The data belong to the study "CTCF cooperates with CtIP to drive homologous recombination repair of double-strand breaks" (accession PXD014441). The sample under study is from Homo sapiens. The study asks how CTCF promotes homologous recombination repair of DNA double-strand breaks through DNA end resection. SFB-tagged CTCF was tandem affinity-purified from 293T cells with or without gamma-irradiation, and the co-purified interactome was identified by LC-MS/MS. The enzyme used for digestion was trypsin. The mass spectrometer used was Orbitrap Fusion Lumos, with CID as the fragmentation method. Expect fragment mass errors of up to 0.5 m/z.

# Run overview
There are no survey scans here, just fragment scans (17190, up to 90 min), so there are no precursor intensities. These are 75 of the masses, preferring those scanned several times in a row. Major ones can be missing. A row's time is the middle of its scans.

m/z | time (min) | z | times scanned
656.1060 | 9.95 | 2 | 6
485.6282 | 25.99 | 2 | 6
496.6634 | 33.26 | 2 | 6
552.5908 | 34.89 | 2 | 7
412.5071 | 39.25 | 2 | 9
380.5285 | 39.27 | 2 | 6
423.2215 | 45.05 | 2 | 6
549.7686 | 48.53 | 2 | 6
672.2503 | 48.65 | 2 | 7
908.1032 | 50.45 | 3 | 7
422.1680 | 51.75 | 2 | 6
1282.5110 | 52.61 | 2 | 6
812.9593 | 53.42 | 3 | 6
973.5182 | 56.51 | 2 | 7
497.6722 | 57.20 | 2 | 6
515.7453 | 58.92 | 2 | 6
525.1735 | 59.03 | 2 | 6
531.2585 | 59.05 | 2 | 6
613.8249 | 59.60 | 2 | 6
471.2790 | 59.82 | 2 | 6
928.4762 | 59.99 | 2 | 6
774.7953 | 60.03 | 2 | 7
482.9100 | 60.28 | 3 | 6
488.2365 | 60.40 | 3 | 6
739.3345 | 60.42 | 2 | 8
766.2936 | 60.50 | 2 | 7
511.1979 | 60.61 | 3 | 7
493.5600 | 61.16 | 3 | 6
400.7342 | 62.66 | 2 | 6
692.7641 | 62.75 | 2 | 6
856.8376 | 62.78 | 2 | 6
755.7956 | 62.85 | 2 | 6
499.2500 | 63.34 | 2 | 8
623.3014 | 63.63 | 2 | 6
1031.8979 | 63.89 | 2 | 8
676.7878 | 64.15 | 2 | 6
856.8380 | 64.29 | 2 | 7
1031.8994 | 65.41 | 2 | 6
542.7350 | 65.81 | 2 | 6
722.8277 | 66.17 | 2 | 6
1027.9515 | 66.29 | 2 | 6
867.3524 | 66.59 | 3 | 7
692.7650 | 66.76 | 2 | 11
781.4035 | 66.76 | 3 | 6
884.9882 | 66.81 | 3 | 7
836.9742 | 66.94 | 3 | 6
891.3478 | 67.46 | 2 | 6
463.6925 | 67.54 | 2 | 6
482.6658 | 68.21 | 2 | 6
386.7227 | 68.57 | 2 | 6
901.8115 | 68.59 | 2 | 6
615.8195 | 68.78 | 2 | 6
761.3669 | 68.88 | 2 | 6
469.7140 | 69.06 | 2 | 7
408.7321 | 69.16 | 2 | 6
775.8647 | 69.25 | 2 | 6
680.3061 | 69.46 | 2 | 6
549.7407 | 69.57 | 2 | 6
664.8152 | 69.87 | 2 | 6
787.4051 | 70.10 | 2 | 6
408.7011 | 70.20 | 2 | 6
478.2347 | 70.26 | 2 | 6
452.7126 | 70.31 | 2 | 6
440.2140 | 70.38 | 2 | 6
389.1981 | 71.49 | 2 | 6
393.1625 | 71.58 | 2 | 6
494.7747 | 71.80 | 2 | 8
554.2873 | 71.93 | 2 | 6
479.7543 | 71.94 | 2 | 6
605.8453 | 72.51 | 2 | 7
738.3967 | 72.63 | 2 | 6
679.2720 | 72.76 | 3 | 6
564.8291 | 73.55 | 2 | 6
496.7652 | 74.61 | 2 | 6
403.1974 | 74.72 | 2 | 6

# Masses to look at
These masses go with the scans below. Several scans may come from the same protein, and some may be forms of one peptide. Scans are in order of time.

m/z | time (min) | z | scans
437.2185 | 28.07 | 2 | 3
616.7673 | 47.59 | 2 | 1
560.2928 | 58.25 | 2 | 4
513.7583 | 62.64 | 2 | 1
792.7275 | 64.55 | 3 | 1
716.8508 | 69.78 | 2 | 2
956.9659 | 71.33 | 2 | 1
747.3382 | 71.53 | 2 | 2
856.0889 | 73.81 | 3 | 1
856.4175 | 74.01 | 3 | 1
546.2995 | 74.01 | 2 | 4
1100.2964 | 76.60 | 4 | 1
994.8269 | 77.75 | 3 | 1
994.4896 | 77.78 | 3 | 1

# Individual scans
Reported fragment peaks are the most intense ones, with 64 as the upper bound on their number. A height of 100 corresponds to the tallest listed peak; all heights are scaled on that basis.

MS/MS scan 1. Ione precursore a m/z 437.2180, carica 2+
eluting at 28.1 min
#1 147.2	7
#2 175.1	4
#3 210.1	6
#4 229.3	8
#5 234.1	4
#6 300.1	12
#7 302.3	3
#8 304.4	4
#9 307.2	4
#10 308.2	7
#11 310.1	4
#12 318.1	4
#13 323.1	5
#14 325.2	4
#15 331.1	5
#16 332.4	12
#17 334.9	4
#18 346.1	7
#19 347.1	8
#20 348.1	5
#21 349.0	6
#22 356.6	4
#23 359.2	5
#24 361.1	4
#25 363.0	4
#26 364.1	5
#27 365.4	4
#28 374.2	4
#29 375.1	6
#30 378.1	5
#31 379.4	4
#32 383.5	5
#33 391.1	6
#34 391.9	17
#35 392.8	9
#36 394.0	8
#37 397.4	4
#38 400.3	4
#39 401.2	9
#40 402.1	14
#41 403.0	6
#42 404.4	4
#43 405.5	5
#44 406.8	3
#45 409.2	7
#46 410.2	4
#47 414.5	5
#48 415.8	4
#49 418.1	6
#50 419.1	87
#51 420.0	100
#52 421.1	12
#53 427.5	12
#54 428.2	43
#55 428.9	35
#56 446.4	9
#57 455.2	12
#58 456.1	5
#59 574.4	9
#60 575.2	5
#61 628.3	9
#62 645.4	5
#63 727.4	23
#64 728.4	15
Best match: (fo)-EAAQEAVK
ID confidence: fairly high
Protein: Heterogeneous nuclear ribonucleoprotein Q (SYNCRIP, O60506) (or a close relative)
Interpreted peaks: {"147.2": "y1", "446.4": "y4", "574.4": "y5", "645.4": "y6", "300.1": "b3", "628.3": "b6", "727.4": "b7"}

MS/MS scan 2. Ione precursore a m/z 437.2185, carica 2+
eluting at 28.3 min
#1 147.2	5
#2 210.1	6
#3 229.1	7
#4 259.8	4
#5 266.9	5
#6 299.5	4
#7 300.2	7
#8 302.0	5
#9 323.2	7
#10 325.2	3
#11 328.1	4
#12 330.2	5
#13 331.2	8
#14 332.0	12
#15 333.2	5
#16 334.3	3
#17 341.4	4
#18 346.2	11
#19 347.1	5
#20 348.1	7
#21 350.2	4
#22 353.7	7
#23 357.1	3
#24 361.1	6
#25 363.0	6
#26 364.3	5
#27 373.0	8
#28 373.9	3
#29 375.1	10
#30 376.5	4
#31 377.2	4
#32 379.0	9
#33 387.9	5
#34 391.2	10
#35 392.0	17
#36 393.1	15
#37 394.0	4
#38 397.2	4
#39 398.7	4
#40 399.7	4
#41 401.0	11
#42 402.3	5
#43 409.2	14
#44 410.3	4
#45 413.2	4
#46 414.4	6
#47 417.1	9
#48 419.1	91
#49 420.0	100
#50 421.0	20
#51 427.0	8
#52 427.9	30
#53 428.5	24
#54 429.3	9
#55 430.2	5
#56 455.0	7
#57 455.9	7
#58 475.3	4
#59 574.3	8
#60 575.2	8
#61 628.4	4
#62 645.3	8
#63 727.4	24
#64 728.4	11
The same precursor as scan 1 and at about the same time. The peaks in common include that scan's b7, y1, y5 and y6.
Best match: (fo)-EAAQEAVK
ID confidence: fairly high
Protein: Heterogeneous nuclear ribonucleoprotein Q (SYNCRIP, O60506) (or a close relative)
Interpreted peaks: {"147.2": "y1", "574.3": "y5", "645.3": "y6", "727.4": "b7", "427.9": "p-H2O²⁺", "728.4": "b7 M+1"}

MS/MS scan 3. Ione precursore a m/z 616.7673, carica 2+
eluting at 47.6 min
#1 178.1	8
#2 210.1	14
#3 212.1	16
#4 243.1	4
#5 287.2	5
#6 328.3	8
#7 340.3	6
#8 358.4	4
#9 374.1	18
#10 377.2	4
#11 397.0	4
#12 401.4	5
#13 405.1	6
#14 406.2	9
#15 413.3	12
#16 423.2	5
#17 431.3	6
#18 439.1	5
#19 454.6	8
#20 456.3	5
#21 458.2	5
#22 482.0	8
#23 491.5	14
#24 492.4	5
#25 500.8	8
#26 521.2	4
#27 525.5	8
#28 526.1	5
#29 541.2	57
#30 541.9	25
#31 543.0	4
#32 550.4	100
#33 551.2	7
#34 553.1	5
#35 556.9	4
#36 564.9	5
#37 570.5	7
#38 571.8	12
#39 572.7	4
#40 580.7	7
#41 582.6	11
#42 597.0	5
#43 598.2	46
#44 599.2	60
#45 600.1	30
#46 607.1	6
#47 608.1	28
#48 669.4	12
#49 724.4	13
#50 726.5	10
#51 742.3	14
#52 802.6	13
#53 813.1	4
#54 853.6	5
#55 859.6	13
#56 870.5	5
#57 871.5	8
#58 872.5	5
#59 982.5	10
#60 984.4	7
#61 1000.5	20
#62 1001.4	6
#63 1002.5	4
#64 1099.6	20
Best match: (fo)-GGSGSGPTIEEVD
ID confidence: medium
Protein: Heat shock 70 kDa protein 1A (HSPA1A, P0DMV8), if the peptide is right
Interpreted peaks: {"491.5": "y4", "802.6": "y7", "859.6": "y8", "287.2": "b4", "374.1": "b5", "431.3": "b6", "742.3": "b9", "871.5": "b10", "1000.5": "b11", "1099.6": "b12", "212.1": "b3-H2O", "413.3": "b6-H2O", "724.4": "b9-H2O", "982.5": "b11-H2O", "608.1": "p-H2O²⁺", "492.4": "y4 M+1", "872.5": "b10 M+1", "1001.4": "b11 M+1"}

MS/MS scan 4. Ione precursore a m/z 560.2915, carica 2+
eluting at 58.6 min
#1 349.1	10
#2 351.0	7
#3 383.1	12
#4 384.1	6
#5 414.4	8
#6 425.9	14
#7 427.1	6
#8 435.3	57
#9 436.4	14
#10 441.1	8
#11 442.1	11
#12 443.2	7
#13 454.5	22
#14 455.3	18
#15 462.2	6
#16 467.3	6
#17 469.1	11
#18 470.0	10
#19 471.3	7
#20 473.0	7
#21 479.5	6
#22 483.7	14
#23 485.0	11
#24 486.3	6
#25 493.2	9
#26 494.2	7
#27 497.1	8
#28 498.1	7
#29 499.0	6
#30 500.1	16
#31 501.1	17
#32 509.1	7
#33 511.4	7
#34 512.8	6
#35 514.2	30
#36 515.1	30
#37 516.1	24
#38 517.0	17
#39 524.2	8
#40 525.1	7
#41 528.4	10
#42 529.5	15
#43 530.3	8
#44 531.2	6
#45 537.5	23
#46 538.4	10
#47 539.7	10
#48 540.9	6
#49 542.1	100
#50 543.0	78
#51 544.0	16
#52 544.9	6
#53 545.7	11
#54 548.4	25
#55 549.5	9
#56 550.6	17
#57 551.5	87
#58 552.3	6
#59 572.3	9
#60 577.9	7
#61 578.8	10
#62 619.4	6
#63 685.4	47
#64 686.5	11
Best match: unidentified

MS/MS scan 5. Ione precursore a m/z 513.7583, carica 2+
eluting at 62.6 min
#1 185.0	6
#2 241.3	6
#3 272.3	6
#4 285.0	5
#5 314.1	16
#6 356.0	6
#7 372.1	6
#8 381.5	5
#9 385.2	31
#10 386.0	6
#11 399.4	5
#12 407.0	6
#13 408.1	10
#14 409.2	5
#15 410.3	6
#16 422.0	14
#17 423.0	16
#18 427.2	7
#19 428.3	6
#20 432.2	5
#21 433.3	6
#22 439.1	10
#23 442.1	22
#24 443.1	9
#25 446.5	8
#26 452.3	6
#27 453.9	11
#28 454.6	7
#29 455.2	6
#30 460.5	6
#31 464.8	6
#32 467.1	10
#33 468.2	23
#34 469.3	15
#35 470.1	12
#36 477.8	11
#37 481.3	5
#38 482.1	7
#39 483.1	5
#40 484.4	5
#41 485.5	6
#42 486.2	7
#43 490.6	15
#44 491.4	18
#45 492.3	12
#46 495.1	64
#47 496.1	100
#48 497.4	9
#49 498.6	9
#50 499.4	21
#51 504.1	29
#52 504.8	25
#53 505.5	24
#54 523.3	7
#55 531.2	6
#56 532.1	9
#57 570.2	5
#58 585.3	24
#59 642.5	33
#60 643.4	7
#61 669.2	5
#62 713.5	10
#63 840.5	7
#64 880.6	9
Best match: (fo)-GVEAGPDLLQ
ID confidence: fairly high
Protein: Isoform 3 of Heterogeneous nuclear ribonucleoprotein Q (SYNCRIP, O60506-3) (or a close relative)
Interpreted peaks: {"585.3": "y5", "642.5": "y6", "713.5": "y7", "185.0": "b2", "314.1": "b3", "385.2": "b4", "442.1": "b5", "880.6": "b9", "504.8": "p-H2O²⁺", "386.0": "b4 M+1", "643.4": "y6 M+1"}

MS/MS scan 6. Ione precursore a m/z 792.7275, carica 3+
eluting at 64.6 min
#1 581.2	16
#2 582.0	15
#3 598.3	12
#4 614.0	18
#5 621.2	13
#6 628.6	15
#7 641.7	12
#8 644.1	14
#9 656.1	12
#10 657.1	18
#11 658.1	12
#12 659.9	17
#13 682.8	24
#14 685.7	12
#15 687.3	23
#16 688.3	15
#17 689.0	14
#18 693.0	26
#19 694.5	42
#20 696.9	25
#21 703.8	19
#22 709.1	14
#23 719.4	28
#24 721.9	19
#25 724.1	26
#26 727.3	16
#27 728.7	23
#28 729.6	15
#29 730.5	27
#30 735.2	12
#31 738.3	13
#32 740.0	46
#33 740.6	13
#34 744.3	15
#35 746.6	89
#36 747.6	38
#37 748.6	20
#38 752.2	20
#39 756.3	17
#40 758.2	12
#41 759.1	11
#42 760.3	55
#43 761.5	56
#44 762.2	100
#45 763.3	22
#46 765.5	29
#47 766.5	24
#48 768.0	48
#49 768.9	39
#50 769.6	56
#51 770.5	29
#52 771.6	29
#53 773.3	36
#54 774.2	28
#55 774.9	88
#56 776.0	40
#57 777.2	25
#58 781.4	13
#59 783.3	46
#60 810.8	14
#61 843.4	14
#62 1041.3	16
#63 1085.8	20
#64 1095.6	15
Best match: unassigned

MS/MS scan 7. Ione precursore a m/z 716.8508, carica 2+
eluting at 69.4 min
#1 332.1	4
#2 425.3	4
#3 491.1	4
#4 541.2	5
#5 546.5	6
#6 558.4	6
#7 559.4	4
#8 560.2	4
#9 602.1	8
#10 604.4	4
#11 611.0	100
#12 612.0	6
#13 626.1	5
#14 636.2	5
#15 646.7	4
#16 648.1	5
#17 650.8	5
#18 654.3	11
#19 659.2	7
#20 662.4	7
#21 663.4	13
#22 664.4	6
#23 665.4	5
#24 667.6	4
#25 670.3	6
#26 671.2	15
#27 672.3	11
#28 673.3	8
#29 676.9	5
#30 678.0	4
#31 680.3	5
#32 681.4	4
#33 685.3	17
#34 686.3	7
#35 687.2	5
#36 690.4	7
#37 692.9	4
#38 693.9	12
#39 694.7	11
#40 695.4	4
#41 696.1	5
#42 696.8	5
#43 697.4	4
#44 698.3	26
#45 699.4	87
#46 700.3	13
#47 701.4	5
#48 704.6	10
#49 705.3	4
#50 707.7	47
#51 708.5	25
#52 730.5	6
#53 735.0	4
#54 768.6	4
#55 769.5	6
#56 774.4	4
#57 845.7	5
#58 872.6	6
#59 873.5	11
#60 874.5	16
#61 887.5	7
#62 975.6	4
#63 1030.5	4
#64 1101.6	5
Best match: (fo)-LAPDYDALDVANK
ID confidence: fairly high
Protein: Large ribosomal subunit protein uL23 (RPL23A, P62750)
Interpreted peaks: {"332.1": "y3", "730.5": "y7", "611.0": "y11²⁺", "425.3": "b4", "774.4": "b7", "887.5": "b8", "1101.6": "b10", "685.3": "b6-H2O", "560.2": "a5", "707.7": "p-H2O²⁺", "686.3": "b6-H2O M+1"}

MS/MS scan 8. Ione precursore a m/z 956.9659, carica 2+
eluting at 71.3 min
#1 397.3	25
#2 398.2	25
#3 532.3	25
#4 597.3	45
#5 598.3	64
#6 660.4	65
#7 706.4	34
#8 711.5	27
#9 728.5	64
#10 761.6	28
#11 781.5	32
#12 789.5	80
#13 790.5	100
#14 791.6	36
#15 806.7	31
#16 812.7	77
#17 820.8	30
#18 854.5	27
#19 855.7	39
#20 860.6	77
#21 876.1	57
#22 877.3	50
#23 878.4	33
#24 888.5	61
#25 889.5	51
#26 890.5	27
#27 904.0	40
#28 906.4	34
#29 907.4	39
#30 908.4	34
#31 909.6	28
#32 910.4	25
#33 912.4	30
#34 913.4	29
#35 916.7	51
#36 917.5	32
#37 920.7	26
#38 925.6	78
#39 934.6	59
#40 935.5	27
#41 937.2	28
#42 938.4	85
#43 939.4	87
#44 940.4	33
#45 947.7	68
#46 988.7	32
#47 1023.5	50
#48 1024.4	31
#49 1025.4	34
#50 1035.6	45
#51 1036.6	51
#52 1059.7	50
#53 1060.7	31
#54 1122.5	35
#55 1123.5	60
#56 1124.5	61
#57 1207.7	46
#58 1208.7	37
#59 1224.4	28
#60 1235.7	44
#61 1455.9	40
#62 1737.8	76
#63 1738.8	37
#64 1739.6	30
Best match: (fo)-SSSPAPADIAQTVQEDLR
ID confidence: low
Alternative assignments: SS(fo)SPAPADIAQTVQEDLR - very low
Protein: Ras GTPase-activating protein-binding protein 1 (G3BP1, Q13283)
Interpreted peaks, assuming the first: {"532.3": "y4", "660.4": "y5", "860.6": "y7", "988.7": "y8", "1059.7": "y9", "1455.9": "y13", "728.5": "y13²⁺", "812.7": "y15²⁺", "854.5": "b9", "925.6": "b10", "1060.7": "y9 M+1"}

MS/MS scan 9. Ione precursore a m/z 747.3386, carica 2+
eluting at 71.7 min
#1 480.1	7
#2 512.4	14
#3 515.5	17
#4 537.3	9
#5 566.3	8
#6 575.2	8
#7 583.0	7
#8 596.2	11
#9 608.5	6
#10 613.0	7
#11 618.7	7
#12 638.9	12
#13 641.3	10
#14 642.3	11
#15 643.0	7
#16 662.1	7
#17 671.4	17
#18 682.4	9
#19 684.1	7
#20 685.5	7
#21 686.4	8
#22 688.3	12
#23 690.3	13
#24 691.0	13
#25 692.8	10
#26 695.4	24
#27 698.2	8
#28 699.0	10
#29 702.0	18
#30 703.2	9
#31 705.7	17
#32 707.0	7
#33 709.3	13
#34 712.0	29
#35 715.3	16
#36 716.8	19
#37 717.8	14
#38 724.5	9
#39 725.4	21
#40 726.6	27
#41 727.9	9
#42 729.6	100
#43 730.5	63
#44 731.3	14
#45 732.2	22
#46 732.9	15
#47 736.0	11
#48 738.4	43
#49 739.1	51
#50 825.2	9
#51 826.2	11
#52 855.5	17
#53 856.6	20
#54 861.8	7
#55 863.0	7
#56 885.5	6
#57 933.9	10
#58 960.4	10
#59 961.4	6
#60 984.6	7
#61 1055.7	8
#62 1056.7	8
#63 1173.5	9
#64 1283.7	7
Best match: (fo)-SYC(cam)AEIAHNVSSK
ID confidence: medium
Alternative assignments: S(fo)YC(cam)AEIAHNVSSK - very low
Protein: Large ribosomal subunit protein eL32 (RPL32, P62910)
Interpreted peaks, assuming the first: {"671.4": "y6", "855.5": "y8", "984.6": "y9", "1055.7": "y10", "608.5": "y11²⁺", "960.4": "b8", "1173.5": "b10", "738.4": "p-H2O²⁺", "961.4": "b8 M+1"}

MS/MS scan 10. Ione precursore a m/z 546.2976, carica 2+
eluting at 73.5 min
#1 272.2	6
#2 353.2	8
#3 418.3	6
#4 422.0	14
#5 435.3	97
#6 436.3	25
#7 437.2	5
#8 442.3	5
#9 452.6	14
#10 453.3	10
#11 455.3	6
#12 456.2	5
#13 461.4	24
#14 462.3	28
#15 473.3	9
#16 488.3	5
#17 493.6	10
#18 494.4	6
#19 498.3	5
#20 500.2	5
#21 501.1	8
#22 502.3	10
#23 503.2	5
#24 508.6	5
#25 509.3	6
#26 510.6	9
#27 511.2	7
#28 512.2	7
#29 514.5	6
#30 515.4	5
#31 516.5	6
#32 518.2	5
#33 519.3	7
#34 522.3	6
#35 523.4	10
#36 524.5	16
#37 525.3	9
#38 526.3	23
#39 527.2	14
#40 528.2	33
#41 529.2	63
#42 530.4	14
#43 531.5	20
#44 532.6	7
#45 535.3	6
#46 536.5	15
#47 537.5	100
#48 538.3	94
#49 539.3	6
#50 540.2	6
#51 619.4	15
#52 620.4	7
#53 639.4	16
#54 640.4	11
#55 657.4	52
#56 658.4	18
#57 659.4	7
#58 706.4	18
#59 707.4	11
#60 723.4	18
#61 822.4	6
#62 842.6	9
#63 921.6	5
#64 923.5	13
Best match: GLSQSALPYR
ID confidence: high
Protein: Small ribosomal subunit protein uS15 (RPS13, P62277)
Interpreted peaks: {"435.3": "y3", "619.4": "y5", "706.4": "y6", "921.6": "y8", "461.4": "y8²⁺", "473.3": "b5", "657.4": "b7", "455.3": "b5-H2O", "526.3": "b6-H2O", "639.4": "b7-H2O", "537.5": "p-H2O²⁺", "436.3": "y3 M+1", "620.4": "y5 M+1", "658.4": "b7 M+1"}

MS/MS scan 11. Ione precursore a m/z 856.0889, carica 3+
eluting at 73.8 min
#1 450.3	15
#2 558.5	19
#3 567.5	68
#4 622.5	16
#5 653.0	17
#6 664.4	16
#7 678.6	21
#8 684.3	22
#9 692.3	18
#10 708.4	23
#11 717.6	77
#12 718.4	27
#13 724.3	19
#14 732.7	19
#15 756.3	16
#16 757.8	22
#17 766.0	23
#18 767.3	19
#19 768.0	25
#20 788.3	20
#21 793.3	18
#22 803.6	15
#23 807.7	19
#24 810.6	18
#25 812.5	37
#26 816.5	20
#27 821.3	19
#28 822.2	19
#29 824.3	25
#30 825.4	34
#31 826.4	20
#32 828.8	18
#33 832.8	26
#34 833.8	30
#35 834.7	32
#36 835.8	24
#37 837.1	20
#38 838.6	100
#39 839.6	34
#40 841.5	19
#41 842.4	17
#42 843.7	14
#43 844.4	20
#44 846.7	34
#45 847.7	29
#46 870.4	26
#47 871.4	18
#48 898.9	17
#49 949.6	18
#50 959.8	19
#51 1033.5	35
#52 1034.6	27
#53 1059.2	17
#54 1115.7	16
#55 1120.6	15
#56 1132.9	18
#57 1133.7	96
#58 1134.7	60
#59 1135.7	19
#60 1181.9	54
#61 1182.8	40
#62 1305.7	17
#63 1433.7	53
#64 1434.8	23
Best match: YGGPPPDSVYSGQQPSVGTEIFVGK
ID confidence: fairly high
Protein: Heterogeneous nuclear ribonucleoprotein Q (SYNCRIP, O60506)
Interpreted peaks: {"450.3": "y4", "692.3": "y6", "793.3": "y7", "949.6": "y9", "1133.7": "y11", "567.5": "y11²⁺", "724.3": "y14²⁺", "898.9": "y17²⁺", "684.3": "b7", "870.4": "b9", "1033.5": "b10", "1120.6": "b11", "1305.7": "b13", "1433.7": "b14", "717.6": "b14²⁺", "766.0": "b15²⁺", "1059.2": "b21²⁺", "1132.9": "b22²⁺", "1181.9": "b23²⁺", "1115.7": "y11-H2O", "708.4": "b14-H2O²⁺", "871.4": "b9 M+1", "1034.6": "b10 M+1", "1134.7": "y11 M+1", "1434.8": "b14 M+1"}

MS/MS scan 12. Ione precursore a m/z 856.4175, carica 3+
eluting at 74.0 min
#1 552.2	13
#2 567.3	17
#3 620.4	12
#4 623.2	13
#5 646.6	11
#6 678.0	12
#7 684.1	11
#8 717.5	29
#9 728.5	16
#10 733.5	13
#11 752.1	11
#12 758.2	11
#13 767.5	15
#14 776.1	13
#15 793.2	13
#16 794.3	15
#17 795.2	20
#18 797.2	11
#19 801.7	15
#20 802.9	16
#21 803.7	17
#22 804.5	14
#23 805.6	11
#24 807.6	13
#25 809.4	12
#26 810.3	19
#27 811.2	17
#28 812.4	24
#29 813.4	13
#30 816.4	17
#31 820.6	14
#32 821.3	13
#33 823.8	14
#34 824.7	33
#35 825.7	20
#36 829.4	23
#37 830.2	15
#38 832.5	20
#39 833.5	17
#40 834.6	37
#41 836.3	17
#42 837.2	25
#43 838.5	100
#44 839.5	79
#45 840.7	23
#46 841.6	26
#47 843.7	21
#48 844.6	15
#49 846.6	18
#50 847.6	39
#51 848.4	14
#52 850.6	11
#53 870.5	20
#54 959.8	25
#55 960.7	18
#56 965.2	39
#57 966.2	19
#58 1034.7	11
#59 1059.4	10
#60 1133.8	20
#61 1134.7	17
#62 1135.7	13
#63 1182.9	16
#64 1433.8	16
Best match: YGGPPPDSVYSGQQPSVGTEIFVGK isolated at M+1
ID confidence: medium
Protein: Heterogeneous nuclear ribonucleoprotein Q (SYNCRIP, O60506), if the peptide is right
Interpreted peaks: {"1133.8": "y11", "767.5": "y15²⁺", "870.5": "b9", "1433.8": "b14", "717.5": "b14²⁺", "809.4": "b16²⁺", "1134.7": "y11 M+1"}

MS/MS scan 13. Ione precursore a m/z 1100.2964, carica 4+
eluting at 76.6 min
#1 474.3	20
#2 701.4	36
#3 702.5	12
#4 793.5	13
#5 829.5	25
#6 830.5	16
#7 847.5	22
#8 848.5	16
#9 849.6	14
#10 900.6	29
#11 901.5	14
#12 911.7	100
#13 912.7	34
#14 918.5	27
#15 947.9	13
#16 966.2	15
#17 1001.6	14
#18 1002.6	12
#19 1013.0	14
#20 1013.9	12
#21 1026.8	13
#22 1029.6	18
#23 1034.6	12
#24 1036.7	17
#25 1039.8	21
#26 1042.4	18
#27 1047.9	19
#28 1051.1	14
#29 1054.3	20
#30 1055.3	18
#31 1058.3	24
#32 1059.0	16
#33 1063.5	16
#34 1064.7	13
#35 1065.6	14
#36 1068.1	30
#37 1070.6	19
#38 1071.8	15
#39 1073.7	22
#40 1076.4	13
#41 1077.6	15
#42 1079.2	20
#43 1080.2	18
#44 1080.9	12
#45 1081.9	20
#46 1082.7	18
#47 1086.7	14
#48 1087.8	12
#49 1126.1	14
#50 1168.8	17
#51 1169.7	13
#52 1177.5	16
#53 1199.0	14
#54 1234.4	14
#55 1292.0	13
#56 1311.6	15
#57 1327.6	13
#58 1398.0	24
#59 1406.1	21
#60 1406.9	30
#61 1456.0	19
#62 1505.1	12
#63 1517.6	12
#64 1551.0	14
Best match: no confident match

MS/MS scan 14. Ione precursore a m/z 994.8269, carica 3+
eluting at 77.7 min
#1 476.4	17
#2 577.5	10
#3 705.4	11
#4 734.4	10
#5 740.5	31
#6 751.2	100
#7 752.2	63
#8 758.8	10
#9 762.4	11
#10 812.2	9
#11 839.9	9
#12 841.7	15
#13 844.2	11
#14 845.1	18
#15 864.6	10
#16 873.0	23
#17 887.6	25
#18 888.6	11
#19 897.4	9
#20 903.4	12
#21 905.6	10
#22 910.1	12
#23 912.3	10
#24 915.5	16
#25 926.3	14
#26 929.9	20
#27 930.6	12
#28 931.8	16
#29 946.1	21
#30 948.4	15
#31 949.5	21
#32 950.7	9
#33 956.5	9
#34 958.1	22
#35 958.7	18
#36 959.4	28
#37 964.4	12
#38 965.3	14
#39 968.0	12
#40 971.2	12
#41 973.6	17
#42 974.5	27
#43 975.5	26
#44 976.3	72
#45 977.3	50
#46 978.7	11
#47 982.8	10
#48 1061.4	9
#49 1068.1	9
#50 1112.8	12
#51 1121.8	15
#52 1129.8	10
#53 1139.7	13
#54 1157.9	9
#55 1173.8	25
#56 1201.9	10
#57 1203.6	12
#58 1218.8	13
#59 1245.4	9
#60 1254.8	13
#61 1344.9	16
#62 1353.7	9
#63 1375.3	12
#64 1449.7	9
Best match: TLSSSTQASLEIDSLFEGIDFYTSITR isolated at M+1
ID confidence: low
Protein: Heat shock 70 kDa protein 1A (HSPA1A, P0DMV8), if the peptide is right
Interpreted peaks: {"577.5": "y5", "740.5": "y6", "887.6": "y7", "705.4": "b7", "1218.8": "b12", "905.6": "b17²⁺", "1121.8": "b21²⁺", "1353.7": "b25²⁺", "1112.8": "b21-H2O²⁺", "1344.9": "b25-H2O²⁺", "476.4": "y4 or b5", "888.6": "y7 M+1"}

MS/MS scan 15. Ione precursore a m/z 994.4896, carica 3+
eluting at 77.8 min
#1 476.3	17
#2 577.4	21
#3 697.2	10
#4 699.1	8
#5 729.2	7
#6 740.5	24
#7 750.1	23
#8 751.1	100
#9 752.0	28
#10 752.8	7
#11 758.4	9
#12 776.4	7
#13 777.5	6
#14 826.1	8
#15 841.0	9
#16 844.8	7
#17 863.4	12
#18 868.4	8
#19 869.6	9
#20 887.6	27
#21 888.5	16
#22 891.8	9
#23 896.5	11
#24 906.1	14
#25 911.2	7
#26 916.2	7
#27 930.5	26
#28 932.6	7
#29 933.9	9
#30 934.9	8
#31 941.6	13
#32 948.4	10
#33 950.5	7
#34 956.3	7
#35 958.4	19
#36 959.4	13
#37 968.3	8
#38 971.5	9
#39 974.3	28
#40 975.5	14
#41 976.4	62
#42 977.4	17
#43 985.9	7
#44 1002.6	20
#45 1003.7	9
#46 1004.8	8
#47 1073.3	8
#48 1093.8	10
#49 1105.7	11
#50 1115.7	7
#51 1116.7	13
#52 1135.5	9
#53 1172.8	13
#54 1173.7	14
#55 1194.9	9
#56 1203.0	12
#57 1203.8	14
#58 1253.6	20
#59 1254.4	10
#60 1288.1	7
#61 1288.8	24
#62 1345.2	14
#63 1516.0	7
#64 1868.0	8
Best match: TLSSSTQASLEIDSLFEGIDFYTSITR
ID confidence: fairly high
Protein: Heat shock 70 kDa protein 1A (HSPA1A, P0DMV8)
Interpreted peaks: {"740.5": "y6", "887.6": "y7", "1002.6": "y8", "1115.7": "y9", "1172.8": "y10", "776.4": "b8", "863.4": "b9", "976.4": "b10", "1105.7": "b11", "841.0": "b16²⁺", "933.9": "b18²⁺", "869.6": "y7-H2O", "1516.0": "b15-H2O", "896.5": "b17-H2O²⁺", "476.3": "b5 or y4", "577.4": "y5 or b6", "758.4": "b8-H2O or b15-H2O²⁺", "1203.0": "y21²⁺ or b22²⁺", "1253.6": "y22²⁺ or b23²⁺", "888.5": "y7 M+1", "977.4": "b10 M+1"}

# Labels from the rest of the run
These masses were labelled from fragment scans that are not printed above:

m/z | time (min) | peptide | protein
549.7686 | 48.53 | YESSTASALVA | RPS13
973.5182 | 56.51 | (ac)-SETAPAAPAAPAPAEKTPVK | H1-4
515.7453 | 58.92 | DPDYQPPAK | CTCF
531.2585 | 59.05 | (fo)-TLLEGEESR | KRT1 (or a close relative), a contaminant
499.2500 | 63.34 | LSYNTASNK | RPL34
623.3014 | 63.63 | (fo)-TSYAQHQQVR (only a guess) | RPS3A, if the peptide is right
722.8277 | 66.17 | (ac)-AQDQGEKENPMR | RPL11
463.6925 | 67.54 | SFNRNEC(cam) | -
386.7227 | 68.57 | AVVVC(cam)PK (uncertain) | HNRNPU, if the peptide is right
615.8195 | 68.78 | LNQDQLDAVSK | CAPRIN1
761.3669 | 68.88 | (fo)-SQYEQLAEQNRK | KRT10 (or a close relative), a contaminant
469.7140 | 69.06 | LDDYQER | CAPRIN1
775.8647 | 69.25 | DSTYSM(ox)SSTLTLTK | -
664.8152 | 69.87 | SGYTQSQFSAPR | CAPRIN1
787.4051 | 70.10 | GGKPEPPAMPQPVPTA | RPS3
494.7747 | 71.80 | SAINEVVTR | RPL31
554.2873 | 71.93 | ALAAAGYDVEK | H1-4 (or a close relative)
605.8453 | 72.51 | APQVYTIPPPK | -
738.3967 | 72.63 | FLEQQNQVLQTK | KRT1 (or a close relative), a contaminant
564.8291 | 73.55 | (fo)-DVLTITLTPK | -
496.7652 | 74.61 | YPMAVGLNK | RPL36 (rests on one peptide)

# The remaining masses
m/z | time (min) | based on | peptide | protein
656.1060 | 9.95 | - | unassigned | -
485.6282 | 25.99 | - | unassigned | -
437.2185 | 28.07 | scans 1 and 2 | (fo)-EAAQEAVK | SYNCRIP (or a close relative)
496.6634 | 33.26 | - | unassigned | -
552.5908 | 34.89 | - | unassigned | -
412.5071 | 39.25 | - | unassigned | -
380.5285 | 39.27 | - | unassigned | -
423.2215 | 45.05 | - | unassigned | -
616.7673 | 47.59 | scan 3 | (fo)-GGSGSGPTIEEVD (uncertain) | HSPA1A, if the peptide is right
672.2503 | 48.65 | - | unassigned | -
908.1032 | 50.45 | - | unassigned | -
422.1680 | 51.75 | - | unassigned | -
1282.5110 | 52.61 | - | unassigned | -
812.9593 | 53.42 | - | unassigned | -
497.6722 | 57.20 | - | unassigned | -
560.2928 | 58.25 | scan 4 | unassigned | -
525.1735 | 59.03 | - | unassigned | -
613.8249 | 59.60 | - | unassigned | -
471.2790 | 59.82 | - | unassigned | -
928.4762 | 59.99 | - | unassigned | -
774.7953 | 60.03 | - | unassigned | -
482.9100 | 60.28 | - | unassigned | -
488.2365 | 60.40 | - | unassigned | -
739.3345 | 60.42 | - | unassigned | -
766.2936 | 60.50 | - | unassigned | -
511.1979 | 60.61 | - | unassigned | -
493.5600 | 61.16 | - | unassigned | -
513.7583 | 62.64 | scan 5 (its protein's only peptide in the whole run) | (fo)-GVEAGPDLLQ | SYNCRIP (or a close relative) (rests on one peptide)
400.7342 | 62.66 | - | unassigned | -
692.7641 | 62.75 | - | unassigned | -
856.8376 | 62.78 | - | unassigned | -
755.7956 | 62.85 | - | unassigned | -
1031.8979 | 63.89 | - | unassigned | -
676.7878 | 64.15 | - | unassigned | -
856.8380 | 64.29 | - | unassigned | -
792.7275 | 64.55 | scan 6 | unassigned | -
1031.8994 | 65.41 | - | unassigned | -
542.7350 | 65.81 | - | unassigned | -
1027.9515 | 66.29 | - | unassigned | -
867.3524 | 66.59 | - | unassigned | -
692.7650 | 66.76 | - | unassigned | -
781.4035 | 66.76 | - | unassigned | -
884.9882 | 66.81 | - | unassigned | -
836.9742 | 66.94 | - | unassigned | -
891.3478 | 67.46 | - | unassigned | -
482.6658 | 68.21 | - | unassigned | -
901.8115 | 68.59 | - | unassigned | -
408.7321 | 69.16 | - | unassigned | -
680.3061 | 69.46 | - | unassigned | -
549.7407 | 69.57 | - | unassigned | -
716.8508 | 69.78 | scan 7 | (fo)-LAPDYDALDVANK | RPL23A
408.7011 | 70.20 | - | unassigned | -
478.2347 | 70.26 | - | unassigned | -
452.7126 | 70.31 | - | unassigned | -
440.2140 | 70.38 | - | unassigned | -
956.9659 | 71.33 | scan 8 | (fo)-SSSPAPADIAQTVQEDLR (site uncertain) | G3BP1
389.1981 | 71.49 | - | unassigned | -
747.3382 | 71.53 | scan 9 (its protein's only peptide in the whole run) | (fo)-SYC(cam)AEIAHNVSSK (site uncertain) | RPL32 (rests on one peptide)
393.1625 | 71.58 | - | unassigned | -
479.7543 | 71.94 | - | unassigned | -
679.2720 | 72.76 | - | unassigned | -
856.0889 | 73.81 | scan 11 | YGGPPPDSVYSGQQPSVGTEIFVGK | SYNCRIP
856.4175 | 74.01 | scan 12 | YGGPPPDSVYSGQQPSVGTEIFVGK isolated at M+1 (uncertain) | SYNCRIP, if the peptide is right
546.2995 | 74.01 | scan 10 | GLSQSALPYR | RPS13
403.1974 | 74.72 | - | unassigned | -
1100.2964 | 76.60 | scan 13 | unassigned | -
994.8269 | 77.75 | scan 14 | TLSSSTQASLEIDSLFEGIDFYTSITR isolated at M+1 (only a guess) | HSPA1A, if the peptide is right
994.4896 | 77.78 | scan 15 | TLSSSTQASLEIDSLFEGIDFYTSITR | HSPA1A

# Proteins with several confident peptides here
- Scans 1, 2 and 11: 2 peptides of Heterogeneous nuclear ribonucleoprotein Q (SYNCRIP, O60506). These scans cover residues 144-168 and 214-221 of its 623 residues. 1 of the peptides could also come from a close relative. Scan 12 may belong here too.